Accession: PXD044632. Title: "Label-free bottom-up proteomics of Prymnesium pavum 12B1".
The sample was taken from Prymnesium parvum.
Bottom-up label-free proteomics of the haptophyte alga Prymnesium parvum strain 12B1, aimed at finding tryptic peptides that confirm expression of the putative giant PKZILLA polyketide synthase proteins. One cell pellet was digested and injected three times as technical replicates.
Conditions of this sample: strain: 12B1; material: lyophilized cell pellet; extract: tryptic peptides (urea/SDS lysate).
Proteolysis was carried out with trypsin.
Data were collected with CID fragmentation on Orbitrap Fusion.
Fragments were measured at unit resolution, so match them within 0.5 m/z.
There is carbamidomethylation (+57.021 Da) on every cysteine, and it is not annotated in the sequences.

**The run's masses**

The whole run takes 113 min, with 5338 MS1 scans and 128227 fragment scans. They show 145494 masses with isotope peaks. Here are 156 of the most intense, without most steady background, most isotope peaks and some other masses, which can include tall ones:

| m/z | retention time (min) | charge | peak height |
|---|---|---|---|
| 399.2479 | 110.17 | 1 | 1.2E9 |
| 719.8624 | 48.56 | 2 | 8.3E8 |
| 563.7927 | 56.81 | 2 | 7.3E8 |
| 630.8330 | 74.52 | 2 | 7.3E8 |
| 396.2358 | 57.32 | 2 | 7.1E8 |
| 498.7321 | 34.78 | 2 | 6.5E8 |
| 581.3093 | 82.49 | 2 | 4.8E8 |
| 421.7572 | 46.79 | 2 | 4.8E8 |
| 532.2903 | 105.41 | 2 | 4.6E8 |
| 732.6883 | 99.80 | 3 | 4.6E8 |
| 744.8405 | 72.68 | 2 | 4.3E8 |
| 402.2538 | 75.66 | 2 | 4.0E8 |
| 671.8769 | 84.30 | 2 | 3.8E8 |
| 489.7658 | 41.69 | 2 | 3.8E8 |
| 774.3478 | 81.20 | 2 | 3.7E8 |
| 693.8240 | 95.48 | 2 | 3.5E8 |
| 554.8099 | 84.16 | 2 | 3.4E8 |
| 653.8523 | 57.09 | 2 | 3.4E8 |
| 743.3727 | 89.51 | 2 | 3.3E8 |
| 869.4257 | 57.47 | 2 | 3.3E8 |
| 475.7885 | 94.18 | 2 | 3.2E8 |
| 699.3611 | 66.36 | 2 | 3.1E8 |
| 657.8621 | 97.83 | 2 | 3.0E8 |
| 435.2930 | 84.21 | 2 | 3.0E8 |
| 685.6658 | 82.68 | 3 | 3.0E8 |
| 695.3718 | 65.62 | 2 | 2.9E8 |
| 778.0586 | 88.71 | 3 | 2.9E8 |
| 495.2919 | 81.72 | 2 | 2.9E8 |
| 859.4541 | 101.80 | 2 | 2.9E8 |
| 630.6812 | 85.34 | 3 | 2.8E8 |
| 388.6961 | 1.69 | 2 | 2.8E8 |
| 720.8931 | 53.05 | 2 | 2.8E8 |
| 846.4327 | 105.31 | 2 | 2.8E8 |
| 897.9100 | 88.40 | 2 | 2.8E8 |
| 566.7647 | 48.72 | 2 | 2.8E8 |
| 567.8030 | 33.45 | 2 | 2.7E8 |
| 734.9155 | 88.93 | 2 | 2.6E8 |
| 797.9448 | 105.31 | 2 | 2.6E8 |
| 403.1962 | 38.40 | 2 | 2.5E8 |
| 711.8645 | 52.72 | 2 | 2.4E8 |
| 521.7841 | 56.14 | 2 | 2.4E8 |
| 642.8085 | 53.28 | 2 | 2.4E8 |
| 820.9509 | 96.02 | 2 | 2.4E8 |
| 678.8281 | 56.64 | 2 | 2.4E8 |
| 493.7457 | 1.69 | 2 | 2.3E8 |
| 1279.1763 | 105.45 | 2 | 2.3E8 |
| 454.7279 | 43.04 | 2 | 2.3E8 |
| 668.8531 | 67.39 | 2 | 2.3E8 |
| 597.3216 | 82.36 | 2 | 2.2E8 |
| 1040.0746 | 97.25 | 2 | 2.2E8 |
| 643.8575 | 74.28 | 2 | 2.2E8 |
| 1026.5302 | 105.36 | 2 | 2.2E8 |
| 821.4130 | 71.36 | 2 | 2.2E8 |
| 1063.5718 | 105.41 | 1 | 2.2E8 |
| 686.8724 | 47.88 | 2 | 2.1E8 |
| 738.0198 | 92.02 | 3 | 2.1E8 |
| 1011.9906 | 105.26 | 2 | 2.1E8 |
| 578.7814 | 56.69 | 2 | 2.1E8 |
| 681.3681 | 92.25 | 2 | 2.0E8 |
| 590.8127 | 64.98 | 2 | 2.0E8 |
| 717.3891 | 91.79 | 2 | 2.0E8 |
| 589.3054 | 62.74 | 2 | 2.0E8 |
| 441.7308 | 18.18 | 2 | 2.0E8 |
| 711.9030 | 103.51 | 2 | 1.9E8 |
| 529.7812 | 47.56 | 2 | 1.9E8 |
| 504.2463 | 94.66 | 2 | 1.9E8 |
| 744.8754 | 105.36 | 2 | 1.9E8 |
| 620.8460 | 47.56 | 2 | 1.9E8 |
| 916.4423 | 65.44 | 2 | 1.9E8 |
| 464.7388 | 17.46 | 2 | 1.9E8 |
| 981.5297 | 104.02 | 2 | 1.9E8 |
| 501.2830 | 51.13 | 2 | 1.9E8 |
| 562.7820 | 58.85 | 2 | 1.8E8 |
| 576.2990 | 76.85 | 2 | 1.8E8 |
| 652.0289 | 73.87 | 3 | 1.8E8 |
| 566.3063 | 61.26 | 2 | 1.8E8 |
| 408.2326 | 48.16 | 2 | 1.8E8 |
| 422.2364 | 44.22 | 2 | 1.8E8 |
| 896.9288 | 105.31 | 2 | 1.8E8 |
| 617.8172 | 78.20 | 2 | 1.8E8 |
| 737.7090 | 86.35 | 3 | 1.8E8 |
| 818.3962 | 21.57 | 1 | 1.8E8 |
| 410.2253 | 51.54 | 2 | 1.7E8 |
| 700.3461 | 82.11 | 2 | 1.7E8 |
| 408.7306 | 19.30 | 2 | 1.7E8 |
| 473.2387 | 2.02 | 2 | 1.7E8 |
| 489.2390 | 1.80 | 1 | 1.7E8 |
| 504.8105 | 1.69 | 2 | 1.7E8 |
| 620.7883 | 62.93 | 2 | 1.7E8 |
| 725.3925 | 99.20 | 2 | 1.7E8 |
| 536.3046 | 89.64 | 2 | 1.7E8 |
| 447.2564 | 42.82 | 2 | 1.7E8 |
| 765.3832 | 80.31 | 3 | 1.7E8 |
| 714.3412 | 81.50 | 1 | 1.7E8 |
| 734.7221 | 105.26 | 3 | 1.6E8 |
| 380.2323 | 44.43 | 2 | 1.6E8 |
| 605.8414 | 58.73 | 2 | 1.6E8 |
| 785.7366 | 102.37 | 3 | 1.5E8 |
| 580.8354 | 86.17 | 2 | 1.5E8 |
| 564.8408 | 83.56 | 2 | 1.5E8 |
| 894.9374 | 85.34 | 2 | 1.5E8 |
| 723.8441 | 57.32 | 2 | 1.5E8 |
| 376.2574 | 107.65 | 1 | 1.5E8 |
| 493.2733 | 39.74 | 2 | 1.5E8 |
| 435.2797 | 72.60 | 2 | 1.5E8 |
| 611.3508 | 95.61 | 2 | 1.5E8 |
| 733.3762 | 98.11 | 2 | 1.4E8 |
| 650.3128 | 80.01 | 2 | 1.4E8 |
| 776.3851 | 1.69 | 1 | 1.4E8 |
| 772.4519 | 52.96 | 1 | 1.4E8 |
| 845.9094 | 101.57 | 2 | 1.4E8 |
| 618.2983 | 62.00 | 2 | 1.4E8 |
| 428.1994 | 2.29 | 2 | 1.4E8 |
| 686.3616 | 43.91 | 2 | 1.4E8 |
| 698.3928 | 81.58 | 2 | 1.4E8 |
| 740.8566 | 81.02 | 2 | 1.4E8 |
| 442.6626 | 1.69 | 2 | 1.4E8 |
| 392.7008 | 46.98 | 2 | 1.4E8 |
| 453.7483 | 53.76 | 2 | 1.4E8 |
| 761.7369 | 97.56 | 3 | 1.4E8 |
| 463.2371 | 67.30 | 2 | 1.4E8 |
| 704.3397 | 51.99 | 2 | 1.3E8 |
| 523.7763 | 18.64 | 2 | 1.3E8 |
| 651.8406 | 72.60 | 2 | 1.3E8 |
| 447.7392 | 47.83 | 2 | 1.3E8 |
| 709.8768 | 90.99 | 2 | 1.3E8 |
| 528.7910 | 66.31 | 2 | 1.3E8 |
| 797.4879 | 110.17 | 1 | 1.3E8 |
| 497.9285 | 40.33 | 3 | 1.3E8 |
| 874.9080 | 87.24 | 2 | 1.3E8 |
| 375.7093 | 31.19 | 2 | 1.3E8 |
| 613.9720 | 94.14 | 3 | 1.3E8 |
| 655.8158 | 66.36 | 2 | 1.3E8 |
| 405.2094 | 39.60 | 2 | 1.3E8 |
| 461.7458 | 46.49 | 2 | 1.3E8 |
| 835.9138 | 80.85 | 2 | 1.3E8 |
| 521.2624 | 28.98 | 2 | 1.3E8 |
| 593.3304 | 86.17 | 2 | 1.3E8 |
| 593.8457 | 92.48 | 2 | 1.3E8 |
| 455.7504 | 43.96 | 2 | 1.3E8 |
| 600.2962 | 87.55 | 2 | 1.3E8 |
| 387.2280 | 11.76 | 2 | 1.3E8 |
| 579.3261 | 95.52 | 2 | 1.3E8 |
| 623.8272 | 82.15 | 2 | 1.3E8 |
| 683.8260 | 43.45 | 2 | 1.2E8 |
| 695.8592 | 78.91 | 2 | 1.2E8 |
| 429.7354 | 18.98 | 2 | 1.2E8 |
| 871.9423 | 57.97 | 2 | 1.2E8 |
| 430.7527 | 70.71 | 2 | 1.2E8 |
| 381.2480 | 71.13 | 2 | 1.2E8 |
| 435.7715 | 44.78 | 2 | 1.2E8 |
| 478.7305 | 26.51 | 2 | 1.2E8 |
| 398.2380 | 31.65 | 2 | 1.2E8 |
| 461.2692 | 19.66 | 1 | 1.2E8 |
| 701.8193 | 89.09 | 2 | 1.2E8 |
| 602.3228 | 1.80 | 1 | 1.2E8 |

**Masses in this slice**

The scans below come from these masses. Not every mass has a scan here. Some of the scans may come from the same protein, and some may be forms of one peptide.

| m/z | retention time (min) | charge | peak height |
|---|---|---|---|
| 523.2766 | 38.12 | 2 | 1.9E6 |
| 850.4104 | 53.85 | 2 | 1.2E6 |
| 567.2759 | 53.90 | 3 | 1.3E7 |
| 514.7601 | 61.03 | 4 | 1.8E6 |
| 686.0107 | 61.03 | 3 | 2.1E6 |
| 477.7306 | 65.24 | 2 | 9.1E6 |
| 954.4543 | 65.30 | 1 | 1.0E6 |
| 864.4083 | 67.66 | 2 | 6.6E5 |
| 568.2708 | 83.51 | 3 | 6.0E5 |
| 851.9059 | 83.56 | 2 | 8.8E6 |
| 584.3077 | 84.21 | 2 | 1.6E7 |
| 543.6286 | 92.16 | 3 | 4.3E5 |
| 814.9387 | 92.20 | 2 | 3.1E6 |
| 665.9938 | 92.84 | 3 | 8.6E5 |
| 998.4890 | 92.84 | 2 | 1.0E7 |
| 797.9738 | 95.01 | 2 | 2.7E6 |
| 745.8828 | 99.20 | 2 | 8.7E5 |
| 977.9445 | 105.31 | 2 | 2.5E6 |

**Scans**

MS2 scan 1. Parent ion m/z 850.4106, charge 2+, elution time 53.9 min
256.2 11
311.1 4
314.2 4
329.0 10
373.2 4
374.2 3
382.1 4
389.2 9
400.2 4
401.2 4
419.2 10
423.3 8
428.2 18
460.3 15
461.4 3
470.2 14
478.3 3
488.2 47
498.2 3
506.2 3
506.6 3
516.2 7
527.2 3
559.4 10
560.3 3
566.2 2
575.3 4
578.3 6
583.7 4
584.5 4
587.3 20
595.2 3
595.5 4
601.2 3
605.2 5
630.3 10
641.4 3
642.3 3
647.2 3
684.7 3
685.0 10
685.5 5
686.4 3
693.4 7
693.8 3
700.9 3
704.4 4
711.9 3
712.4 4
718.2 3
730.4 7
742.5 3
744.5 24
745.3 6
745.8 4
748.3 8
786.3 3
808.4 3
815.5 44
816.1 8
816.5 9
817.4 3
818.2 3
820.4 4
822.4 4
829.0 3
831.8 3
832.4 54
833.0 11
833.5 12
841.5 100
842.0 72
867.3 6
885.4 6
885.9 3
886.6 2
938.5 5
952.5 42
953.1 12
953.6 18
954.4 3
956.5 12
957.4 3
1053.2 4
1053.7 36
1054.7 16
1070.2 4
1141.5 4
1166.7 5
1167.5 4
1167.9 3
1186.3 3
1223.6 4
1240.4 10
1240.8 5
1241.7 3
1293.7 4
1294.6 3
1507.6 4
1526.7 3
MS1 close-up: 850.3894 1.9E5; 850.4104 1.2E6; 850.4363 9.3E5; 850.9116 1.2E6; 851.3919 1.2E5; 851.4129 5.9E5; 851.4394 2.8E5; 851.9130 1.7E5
Fragment assignments: 389.2 (y3) | 460.3 (y4) | 559.4 (y5) | 744.5 (y7) | 815.5 (y8) | 952.5 (y9) | 1053.7 (y10) | 1166.7 (y11) | 641.4 (y12²⁺) | 685.0 (y13²⁺) | 419.2 (b4) | 647.2 (b6) | 748.3 (b7) | 885.4 (b8) | 956.5 (b9) | 1141.5 (b11) | 1240.4 (b12) | 314.2 (b3-H2O) | 401.2 (b4-H2O) | 516.2 (b5-H2O) | 730.4 (b7-H2O) | 867.3 (b8-H2O) | 938.5 (b9-H2O) | 1223.6 (b12-NH3) | 506.2 (a5) | 630.3 (y6 or b6-NH3) | 841.5 (parent-H2O²⁺) | 461.4 (y4+i) | 560.3 (y5+i) | 745.3 (y7+i) | 957.4 (b9+i) | 1054.7 (y10+i) | 1167.5 (y11+i)
Top candidate: ESDSDLTHANAVATIR, high, 99%

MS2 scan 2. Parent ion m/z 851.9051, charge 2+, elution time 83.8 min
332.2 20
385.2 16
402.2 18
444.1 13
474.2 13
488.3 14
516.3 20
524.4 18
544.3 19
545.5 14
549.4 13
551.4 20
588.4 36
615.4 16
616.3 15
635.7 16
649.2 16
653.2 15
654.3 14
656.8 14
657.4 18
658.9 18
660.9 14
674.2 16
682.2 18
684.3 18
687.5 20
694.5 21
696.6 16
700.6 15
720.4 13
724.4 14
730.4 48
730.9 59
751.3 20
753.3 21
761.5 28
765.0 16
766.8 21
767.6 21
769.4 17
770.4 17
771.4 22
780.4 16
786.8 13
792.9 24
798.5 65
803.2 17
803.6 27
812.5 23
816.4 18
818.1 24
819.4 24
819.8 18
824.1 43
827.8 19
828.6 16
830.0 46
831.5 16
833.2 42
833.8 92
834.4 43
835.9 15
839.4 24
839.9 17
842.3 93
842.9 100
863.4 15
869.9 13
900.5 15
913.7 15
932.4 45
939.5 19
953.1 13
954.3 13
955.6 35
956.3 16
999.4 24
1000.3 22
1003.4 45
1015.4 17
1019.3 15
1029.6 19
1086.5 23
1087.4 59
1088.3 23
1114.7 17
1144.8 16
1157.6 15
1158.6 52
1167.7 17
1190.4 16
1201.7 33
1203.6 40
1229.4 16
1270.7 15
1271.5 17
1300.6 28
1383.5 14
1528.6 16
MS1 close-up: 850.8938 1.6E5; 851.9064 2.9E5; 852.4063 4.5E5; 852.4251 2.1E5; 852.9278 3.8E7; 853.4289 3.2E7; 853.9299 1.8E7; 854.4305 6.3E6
Fragment assignments: 474.2 (y4) | 674.2 (y6) | 803.6 (y7) | 932.4 (y8) | 1003.4 (y9) | 1203.6 (y11) | 816.4 (y15²⁺) | 771.4 (b8) | 900.5 (b9) | 1029.6 (b10) | 1158.6 (b11) | 1229.4 (b12) | 1528.6 (b15) | 657.4 (y6-NH3) | 753.3 (b8-H2O) | 842.9 (parent-H2O²⁺)
Top candidate: AVAEESLAEEEADALR, high, 99%

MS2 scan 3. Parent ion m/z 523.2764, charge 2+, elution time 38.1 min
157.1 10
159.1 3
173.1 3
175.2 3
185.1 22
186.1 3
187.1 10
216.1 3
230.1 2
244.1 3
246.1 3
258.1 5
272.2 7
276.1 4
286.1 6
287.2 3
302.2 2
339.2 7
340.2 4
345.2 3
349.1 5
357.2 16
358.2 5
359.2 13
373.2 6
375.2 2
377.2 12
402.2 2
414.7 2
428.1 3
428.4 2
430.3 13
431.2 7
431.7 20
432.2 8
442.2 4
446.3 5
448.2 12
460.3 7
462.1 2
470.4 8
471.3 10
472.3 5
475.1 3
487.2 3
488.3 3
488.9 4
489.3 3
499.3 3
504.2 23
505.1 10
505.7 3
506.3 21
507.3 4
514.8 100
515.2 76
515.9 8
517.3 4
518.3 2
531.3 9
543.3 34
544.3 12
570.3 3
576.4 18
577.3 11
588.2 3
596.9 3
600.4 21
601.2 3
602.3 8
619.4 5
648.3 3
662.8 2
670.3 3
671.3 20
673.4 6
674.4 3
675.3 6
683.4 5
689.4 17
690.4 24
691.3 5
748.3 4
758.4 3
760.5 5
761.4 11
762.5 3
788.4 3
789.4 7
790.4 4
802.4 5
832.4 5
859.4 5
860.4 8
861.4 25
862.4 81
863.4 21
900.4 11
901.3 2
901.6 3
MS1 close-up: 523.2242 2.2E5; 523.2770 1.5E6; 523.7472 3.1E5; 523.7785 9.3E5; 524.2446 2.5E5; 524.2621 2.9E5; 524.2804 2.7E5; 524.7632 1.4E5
Fragment assignments: -
Top candidate: no reliable match

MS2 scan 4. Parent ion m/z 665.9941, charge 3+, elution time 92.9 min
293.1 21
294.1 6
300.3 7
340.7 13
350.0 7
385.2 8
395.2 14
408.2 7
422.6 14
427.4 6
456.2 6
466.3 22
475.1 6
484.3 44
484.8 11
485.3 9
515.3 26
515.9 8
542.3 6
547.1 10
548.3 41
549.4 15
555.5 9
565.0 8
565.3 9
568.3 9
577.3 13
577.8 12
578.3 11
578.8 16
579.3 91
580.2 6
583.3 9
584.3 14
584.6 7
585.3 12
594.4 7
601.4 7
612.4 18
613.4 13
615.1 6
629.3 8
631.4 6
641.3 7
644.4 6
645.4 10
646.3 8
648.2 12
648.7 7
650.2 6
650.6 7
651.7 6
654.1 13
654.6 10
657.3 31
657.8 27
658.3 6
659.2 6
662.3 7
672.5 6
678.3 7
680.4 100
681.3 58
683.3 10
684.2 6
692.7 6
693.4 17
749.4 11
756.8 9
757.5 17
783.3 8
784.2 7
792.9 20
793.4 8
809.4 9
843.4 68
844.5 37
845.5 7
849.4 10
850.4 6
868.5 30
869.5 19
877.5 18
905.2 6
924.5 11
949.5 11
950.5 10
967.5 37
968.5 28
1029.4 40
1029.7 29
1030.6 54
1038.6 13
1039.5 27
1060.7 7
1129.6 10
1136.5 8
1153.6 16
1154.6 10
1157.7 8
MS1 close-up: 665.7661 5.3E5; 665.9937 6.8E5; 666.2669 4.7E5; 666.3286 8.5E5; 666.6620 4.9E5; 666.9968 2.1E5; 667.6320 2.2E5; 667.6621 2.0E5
Fragment assignments: 583.3 (y5) | 680.4 (y6) | 340.7 (y6²⁺) | 843.4 (y7) | 1029.4 (y8) | 515.3 (y8²⁺) | 565.0 (y9²⁺) | 657.3 (y11²⁺) | 756.8 (y13²⁺) | 300.3 (b3) | 612.4 (b6) | 683.3 (b7) | 868.5 (b9) | 967.5 (b10) | 484.8 (b10²⁺) | 1153.6 (b11) | 577.3 (b11²⁺) | 293.1 (y2-NH3) | 662.3 (y6-H2O) | 466.3 (b5-H2O) | 594.4 (b6-H2O) | 568.3 (b11-H2O²⁺) | 681.3 (y6+i) | 684.2 (b7+i) | 844.5 (y7+i) | 869.5 (b9+i) | 968.5 (b10+i) | 1154.6 (b11+i)
Top candidate: EAVLAQAGQVWYPDSAYK, high, 99%

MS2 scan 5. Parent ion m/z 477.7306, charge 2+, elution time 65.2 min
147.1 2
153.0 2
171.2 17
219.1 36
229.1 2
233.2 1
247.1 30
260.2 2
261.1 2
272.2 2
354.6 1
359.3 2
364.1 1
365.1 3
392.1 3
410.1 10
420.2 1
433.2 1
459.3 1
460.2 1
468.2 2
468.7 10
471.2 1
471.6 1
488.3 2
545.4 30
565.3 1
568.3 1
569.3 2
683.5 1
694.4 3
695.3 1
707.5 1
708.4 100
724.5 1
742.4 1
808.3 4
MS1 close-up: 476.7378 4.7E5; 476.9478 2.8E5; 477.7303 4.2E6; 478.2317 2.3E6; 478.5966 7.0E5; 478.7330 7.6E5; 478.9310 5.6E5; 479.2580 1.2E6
Fragment assignments: 545.4 (y5) | 708.4 (y6) | 247.1 (b2) | 410.1 (b3) | 808.3 (b7) | 392.1 (b3-H2O) | 219.1 (a2) | 468.7 (parent-H2O²⁺)
Top candidate: DMYGEVLK, high, 99%

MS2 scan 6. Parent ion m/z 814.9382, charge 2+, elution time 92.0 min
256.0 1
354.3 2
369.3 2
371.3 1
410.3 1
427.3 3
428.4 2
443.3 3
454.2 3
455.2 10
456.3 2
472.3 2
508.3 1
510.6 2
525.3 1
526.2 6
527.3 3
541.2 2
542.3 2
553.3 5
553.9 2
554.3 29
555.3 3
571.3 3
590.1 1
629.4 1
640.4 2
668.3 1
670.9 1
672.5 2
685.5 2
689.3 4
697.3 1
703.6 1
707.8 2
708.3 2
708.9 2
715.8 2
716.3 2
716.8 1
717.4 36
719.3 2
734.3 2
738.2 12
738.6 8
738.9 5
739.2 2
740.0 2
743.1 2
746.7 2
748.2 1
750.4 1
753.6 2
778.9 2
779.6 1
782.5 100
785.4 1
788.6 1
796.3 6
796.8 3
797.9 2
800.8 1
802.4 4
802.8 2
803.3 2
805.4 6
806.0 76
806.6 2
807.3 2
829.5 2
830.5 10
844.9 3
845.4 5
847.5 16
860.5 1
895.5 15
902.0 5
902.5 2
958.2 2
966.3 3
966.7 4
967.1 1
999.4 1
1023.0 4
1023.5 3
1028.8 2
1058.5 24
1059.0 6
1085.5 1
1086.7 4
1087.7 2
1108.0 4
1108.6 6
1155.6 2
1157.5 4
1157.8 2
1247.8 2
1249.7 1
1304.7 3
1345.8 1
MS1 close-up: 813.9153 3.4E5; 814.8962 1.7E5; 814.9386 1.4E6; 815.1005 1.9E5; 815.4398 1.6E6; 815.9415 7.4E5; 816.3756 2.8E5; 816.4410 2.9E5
Fragment assignments: 782.5 (y7) | 895.5 (y8) | 1058.5 (y9) | 1304.7 (y11) | 472.3 (b4) | 734.3 (b6) | 847.5 (b7) | 1155.6 (b10) | 454.2 (b4-H2O) | 455.2 (b4-NH3) | 553.3 (b5-H2O) | 554.3 (b5-NH3) | 716.3 (b6-H2O) | 717.4 (b6-NH3) | 830.5 (b7-NH3) | 1023.5 (b9-H2O) | 806.0 (parent-H2O²⁺) | 555.3 (b5-NH3+i)
Top candidate: QPVFVYIPPNGELR, high, 99%

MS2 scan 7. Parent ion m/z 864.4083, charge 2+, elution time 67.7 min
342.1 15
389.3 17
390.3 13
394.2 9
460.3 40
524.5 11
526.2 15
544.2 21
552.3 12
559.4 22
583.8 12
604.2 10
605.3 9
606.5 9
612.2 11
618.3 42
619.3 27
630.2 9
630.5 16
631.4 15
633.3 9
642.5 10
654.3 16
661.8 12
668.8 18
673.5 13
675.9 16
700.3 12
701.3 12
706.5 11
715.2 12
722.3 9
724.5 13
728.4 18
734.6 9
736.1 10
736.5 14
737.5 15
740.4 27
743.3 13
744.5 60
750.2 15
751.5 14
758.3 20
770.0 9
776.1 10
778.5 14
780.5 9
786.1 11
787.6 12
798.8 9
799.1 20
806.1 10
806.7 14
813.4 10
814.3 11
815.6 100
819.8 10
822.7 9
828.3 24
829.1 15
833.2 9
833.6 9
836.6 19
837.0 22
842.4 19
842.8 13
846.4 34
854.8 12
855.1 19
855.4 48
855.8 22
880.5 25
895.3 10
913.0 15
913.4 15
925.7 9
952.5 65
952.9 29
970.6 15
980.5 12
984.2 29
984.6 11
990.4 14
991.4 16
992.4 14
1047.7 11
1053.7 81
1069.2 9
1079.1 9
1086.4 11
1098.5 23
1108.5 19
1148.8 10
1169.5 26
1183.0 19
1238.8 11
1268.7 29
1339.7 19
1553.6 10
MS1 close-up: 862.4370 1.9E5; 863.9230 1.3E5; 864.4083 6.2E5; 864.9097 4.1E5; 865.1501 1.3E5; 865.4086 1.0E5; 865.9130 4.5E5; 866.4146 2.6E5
Against scan 1, the neutral mass is about 28.00 Da heavier. The peaks in common include that scan's y3, y4, y5, y7, y8, y9 and y10. Shifted by that mass: that scan's b7 to 776.1, b8 to 913.4, b9 to 984.6, b11 to 1169.5, b12 to 1268.7.
Fragment assignments: 389.3 (y3) | 460.3 (y4) | 559.4 (y5) | 630.5 (y6) | 744.5 (y7) | 815.6 (y8) | 952.5 (y9) | 1053.7 (y10) | 786.1 (y15²⁺) | 776.1 (b7) | 913.4 (b8) | 984.6 (b9) | 1098.5 (b10) | 1169.5 (b11) | 1268.7 (b12) | 1339.7 (b13) | 1553.6 (b15) | 342.1 (b3-H2O) | 544.2 (b5-H2O) | 758.3 (b7-H2O) | 895.3 (b8-H2O) | 855.4 (parent-H2O²⁺)
Top candidate: (+27.99)-ESDSDLTHANAVATIR, fairly high, 85%

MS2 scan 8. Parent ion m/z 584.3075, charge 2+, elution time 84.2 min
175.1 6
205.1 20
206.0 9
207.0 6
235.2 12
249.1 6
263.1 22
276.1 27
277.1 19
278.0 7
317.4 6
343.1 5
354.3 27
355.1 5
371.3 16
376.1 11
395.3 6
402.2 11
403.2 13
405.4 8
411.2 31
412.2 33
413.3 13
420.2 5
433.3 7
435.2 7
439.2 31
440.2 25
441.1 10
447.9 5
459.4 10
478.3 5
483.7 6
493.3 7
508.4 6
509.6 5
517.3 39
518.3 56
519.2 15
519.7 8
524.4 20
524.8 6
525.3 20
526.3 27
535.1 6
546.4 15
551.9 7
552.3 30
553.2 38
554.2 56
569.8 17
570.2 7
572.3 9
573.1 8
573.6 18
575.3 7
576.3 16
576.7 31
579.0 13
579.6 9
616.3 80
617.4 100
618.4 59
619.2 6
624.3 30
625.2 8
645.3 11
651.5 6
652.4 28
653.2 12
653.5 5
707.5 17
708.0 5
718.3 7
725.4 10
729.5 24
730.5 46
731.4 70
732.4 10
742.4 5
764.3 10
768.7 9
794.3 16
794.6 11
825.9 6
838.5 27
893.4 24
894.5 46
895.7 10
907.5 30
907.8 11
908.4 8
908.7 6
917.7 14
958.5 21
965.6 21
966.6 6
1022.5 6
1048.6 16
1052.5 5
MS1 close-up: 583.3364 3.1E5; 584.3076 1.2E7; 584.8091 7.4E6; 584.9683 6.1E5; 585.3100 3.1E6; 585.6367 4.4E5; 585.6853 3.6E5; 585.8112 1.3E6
Fragment assignments: 175.1 (y1) | 402.2 (y3) | 517.3 (y4) | 616.3 (y5) | 729.5 (y6) | 205.1 (b2) | 276.1 (b3) | 439.2 (b4) | 552.3 (b5) | 651.5 (b6) | 411.2 (a4) | 965.6 (a9) | 575.3 (parent-H2O²⁺)
Top candidate: FGAYIVDNLR, fairly high, 90%

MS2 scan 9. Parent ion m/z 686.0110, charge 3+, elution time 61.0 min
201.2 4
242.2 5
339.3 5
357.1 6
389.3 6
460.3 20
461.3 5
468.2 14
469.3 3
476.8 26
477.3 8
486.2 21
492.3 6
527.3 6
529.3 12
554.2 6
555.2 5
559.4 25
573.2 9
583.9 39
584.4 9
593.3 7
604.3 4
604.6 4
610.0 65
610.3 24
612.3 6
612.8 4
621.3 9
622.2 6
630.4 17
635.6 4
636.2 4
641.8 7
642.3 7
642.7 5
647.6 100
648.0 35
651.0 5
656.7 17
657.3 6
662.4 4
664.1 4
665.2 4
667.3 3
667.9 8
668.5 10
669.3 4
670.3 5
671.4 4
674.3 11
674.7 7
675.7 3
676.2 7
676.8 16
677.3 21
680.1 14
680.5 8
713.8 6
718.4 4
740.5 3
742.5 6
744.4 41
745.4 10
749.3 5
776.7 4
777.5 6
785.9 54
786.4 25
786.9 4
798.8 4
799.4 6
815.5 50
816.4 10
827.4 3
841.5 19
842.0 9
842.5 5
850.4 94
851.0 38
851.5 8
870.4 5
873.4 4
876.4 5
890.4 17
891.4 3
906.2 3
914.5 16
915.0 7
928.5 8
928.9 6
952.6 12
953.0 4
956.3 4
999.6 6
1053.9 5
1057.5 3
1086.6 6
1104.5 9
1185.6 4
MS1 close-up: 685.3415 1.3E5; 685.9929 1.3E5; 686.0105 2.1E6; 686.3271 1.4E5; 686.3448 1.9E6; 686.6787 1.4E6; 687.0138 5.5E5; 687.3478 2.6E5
Against scan 1, the neutral mass is about 356.20 Da heavier. The peaks in common include that scan's y3, y4, y5, y7, y8 and y9. Moved by the same mass: scan 1's b7 to 1104.5 (b10 here).
Fragment assignments: 389.3 (y3) | 460.3 (y4) | 559.4 (y5) | 630.4 (y6) | 744.4 (y7) | 815.5 (y8) | 952.6 (y9) | 476.8 (y9²⁺) | 583.9 (y11²⁺) | 742.5 (y14²⁺) | 785.9 (y15²⁺) | 850.4 (y16²⁺) | 914.5 (y17²⁺) | 610.0 (y17³⁺) | 357.1 (b3) | 486.2 (b4) | 573.2 (b5) | 890.4 (b8) | 1104.5 (b10) | 621.3 (b11²⁺) | 656.7 (b12²⁺) | 713.8 (b13²⁺) | 749.3 (b14²⁺) | 841.5 (y16-H2O²⁺) | 670.3 (b6-H2O) | 201.2 (a2) | 647.6 (y18³⁺ or b12-H2O²⁺) | 680.1 (parent-H2O³⁺) | 461.3 (y4+i) | 745.4 (y7+i) | 816.4 (y8+i) | 891.4 (b8+i)
Top candidate: DLKESDSDLTHANAVATIR, high, 99%

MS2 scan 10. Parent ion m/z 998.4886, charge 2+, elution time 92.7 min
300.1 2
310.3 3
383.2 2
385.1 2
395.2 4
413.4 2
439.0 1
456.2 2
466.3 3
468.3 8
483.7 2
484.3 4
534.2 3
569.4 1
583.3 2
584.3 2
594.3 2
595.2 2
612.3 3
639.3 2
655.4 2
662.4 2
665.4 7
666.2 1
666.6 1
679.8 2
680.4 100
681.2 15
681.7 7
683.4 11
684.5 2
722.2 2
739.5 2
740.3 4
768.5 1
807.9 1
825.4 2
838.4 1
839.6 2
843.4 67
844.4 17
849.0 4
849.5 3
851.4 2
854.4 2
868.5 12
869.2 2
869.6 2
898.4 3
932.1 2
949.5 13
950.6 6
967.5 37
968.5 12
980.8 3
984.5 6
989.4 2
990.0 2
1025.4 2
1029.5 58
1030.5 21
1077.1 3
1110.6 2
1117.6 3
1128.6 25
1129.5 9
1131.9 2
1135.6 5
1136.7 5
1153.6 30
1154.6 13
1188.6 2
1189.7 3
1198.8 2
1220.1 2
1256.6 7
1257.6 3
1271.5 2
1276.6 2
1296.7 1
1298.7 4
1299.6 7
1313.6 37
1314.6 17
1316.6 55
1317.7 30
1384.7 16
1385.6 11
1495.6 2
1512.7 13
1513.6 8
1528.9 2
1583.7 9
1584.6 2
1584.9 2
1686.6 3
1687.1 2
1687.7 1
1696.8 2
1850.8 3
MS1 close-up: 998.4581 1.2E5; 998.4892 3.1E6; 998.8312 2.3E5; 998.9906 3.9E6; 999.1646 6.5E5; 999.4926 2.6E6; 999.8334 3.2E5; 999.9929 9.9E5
Same neutral mass as scan 4, in a different charge state and at about the same time. Recurring here: that scan's b7, b9, b10, b11, y5, y6, y7 and y8.
Fragment assignments: 310.3 (y2) | 468.3 (y4) | 583.3 (y5) | 680.4 (y6) | 843.4 (y7) | 1029.5 (y8) | 1128.6 (y9) | 1256.6 (y10) | 1313.6 (y11) | 1384.7 (y12) | 1512.7 (y13) | 1583.7 (y14) | 849.0 (y15²⁺) | 898.4 (y16²⁺) | 300.1 (b3) | 413.4 (b4) | 484.3 (b5) | 612.3 (b6) | 683.4 (b7) | 740.3 (b8) | 868.5 (b9) | 967.5 (b10) | 1153.6 (b11) | 1316.6 (b12) | 1528.9 (b14) | 1495.6 (y13-NH3) | 395.2 (b4-H2O) | 466.3 (b5-H2O) | 595.2 (b6-NH3) | 665.4 (b7-H2O) | 851.4 (b9-NH3) | 949.5 (b10-H2O) | 1135.6 (b11-H2O) | 1298.7 (b12-H2O) | 1299.6 (b12-NH3) | 584.3 (a6) | 666.2 (b7-H2O+i) | 681.2 (y6+i) | 684.5 (b7+i) | 844.4 (y7+i) | 968.5 (b10+i) | 1030.5 (y8+i) | 1129.5 (y9+i) | 1154.6 (b11+i) | 1257.6 (y10+i) | 1314.6 (y11+i) | 1317.7 (b12+i) | 1385.6 (y12+i) | 1513.6 (y13+i) | 1584.6 (y14+i)
Top candidate: EAVLAQAGQVWYPDSAYK, high, 99%

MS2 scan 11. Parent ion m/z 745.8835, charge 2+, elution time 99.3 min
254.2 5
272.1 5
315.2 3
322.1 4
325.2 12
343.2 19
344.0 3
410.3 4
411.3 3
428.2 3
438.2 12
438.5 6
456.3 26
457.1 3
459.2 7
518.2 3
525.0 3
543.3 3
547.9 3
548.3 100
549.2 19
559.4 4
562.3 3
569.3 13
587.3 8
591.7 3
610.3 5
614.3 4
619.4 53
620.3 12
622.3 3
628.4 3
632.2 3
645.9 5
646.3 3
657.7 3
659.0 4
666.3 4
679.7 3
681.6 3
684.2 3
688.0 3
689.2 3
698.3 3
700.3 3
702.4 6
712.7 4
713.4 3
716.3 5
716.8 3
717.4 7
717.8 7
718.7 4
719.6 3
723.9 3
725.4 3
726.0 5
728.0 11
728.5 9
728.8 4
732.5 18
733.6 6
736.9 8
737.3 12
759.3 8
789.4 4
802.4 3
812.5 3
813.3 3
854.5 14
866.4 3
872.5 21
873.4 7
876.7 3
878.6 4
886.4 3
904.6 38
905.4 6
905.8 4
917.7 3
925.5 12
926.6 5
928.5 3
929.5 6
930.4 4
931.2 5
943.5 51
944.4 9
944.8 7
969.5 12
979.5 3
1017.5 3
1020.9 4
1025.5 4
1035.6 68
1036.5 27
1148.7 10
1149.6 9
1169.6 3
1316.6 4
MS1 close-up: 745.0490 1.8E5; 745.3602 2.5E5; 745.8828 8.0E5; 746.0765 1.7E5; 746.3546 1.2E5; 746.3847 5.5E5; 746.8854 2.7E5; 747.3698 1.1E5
Fragment assignments: 322.1 (y2) | 548.3 (y4) | 619.4 (y5) | 732.5 (y6) | 789.4 (y7) | 904.6 (y8) | 1035.6 (y9) | 1148.7 (y10) | 272.1 (b3) | 343.2 (b4) | 456.3 (b5) | 587.3 (b6) | 702.4 (b7) | 759.3 (b8) | 872.5 (b9) | 943.5 (b10) | 1169.6 (b12) | 1316.6 (b13) | 886.4 (y8-H2O) | 1017.5 (y9-H2O) | 254.2 (b3-H2O) | 325.2 (b4-H2O) | 438.2 (b5-H2O) | 569.3 (b6-H2O) | 854.5 (b9-H2O) | 925.5 (b10-H2O) | 315.2 (a4) | 559.4 (a6) | 457.1 (b5+i) | 549.2 (y4+i) | 620.3 (y5+i) | 733.6 (y6+i) | 873.4 (b9+i) | 905.4 (y8+i) | 944.4 (b10+i) | 1036.5 (y9+i) | 1149.6 (y10+i)
Top candidate: SIAAIMN(+0.98)GLAPEFR, high, 99%

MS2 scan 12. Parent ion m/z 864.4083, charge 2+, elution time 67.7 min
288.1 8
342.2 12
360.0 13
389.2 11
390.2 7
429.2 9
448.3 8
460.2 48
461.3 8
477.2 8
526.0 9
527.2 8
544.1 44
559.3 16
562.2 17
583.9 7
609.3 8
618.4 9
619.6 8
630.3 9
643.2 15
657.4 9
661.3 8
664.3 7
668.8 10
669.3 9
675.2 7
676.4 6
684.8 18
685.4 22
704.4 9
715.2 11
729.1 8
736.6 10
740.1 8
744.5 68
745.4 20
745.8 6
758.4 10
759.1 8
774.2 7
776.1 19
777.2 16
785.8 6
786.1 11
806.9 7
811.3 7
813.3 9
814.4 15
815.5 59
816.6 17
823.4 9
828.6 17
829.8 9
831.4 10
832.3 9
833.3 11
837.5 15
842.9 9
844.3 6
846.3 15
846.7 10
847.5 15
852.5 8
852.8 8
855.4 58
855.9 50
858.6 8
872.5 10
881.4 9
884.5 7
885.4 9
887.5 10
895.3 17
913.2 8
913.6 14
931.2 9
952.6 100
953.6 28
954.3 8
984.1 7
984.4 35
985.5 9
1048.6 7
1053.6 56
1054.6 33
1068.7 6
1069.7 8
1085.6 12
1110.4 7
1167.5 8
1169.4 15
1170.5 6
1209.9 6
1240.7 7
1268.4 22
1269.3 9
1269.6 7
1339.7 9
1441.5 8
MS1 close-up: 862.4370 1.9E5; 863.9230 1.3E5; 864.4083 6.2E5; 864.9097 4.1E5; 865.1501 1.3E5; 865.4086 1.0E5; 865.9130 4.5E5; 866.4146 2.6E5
The same precursor as scan 7 and at about the same time. Shared peaks include that scan's y4, y5, y6, y7, y8, y9, y10 and y15²⁺.
Fragment assignments: 288.1 (y2) | 389.2 (y3) | 460.2 (y4) | 559.3 (y5) | 630.3 (y6) | 744.5 (y7) | 815.5 (y8) | 952.6 (y9) | 1053.6 (y10) | 583.9 (y11²⁺) | 684.8 (y13²⁺) | 786.1 (y15²⁺) | 360.0 (b3) | 562.2 (b5) | 675.2 (b6) | 776.1 (b7) | 913.2 (b8) | 984.4 (b9) | 1169.4 (b11) | 1268.4 (b12) | 1339.7 (b13) | 342.2 (b3-H2O) | 429.2 (b4-H2O) | 544.1 (b5-H2O) | 758.4 (b7-H2O) | 895.3 (b8-H2O) | 855.4 (parent-H2O²⁺) | 461.3 (y4+i) | 745.4 (y7+i) | 816.6 (y8+i) | 953.6 (y9+i) | 985.5 (b9+i) | 1054.6 (y10+i) | 1170.5 (b11+i) | 1269.3 (b12+i)
Top candidate: (+27.99)-ESDSDLTHANAVATIR, fairly high, 90%

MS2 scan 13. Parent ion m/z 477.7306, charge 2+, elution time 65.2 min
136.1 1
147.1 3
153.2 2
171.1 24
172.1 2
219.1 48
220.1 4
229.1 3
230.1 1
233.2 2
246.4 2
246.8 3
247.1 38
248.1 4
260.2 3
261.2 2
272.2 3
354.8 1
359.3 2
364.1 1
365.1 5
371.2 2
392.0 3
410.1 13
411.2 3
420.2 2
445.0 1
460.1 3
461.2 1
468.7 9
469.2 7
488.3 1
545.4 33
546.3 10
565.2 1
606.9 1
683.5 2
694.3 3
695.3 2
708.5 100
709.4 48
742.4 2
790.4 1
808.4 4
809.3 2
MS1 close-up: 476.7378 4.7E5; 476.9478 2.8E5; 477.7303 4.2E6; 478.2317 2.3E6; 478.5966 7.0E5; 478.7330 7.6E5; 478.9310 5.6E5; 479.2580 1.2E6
The same precursor as scan 5 and at about the same time. Shared peaks include scan 5's b2, b3, b7, y5 and y6.
Fragment assignments: 147.1 (y1) | 260.2 (y2) | 359.3 (y3) | 545.4 (y5) | 708.5 (y6) | 247.1 (b2) | 410.1 (b3) | 695.3 (b6) | 808.4 (b7) | 171.1 (y3-H2O²⁺) | 229.1 (b2-H2O) | 392.0 (b3-H2O) | 790.4 (b7-H2O) | 219.1 (a2) | 468.7 (parent-H2O²⁺) | 136.1 (imm Y) | 411.2 (b3+i) | 546.3 (y5+i) | 709.4 (y6+i) | 809.3 (b7+i)
Top candidate: DMYGEVLK, high, 99%

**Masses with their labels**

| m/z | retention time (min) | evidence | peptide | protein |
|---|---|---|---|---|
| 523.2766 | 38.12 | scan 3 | no label | - |
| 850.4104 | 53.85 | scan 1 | ESDSDLTHANAVATIR | Acetyl-CoA carboxylase (A0AB34IBJ9) |
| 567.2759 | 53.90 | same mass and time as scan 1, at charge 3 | ESDSDLTHANAVATIR | Acetyl-CoA carboxylase (A0AB34IBJ9) |
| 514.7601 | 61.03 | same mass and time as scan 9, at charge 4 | DLKESDSDLTHANAVATIR | Acetyl-CoA carboxylase (A0AB34IBJ9) |
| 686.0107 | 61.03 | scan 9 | DLKESDSDLTHANAVATIR | Acetyl-CoA carboxylase (A0AB34IBJ9) |
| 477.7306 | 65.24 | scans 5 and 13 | DMYGEVLK | Acetyl-CoA carboxylase (A0AB34IBJ9) |
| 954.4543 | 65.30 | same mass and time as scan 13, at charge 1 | DMYGEVLK | Acetyl-CoA carboxylase (A0AB34IBJ9) |
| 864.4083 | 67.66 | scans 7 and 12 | (+27.99)-ESDSDLTHANAVATIR | Acetyl-CoA carboxylase (A0AB34IBJ9) |
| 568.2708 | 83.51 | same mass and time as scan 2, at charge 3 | AVAEESLAEEEADALR | Acetyl-CoA carboxylase (A0AB34IBJ9) |
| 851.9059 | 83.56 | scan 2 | AVAEESLAEEEADALR | Acetyl-CoA carboxylase (A0AB34IBJ9) |
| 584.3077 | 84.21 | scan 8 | FGAYIVDNLR | Acetyl-CoA carboxylase (A0AB34IBJ9) |
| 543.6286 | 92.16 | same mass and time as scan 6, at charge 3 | QPVFVYIPPNGELR | Acetyl-CoA carboxylase (A0AB34IBJ9) |
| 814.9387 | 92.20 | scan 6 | QPVFVYIPPNGELR | Acetyl-CoA carboxylase (A0AB34IBJ9) |
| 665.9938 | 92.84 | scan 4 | EAVLAQAGQVWYPDSAYK | Acetyl-CoA carboxylase (A0AB34IBJ9) |
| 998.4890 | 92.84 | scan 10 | EAVLAQAGQVWYPDSAYK | Acetyl-CoA carboxylase (A0AB34IBJ9) |
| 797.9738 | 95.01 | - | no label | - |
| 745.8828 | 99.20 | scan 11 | SIAAIMN(+0.98)GLAPEFR | Acetyl-CoA carboxylase (A0AB34IBJ9) |
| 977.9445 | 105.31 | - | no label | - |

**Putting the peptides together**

- Scans 1, 2, 4, 5, 6, 7, 8, 9, 10, 11, 12 and 13: 8 peptides of Acetyl-CoA carboxylase (AB1Y20_014521, A0AB34IBJ9). These scans cover residues 1880-1897, 1928-1945, 1949-1962, 2025-2040, 2106-2124 and 2164-2177 of its 2184 residues.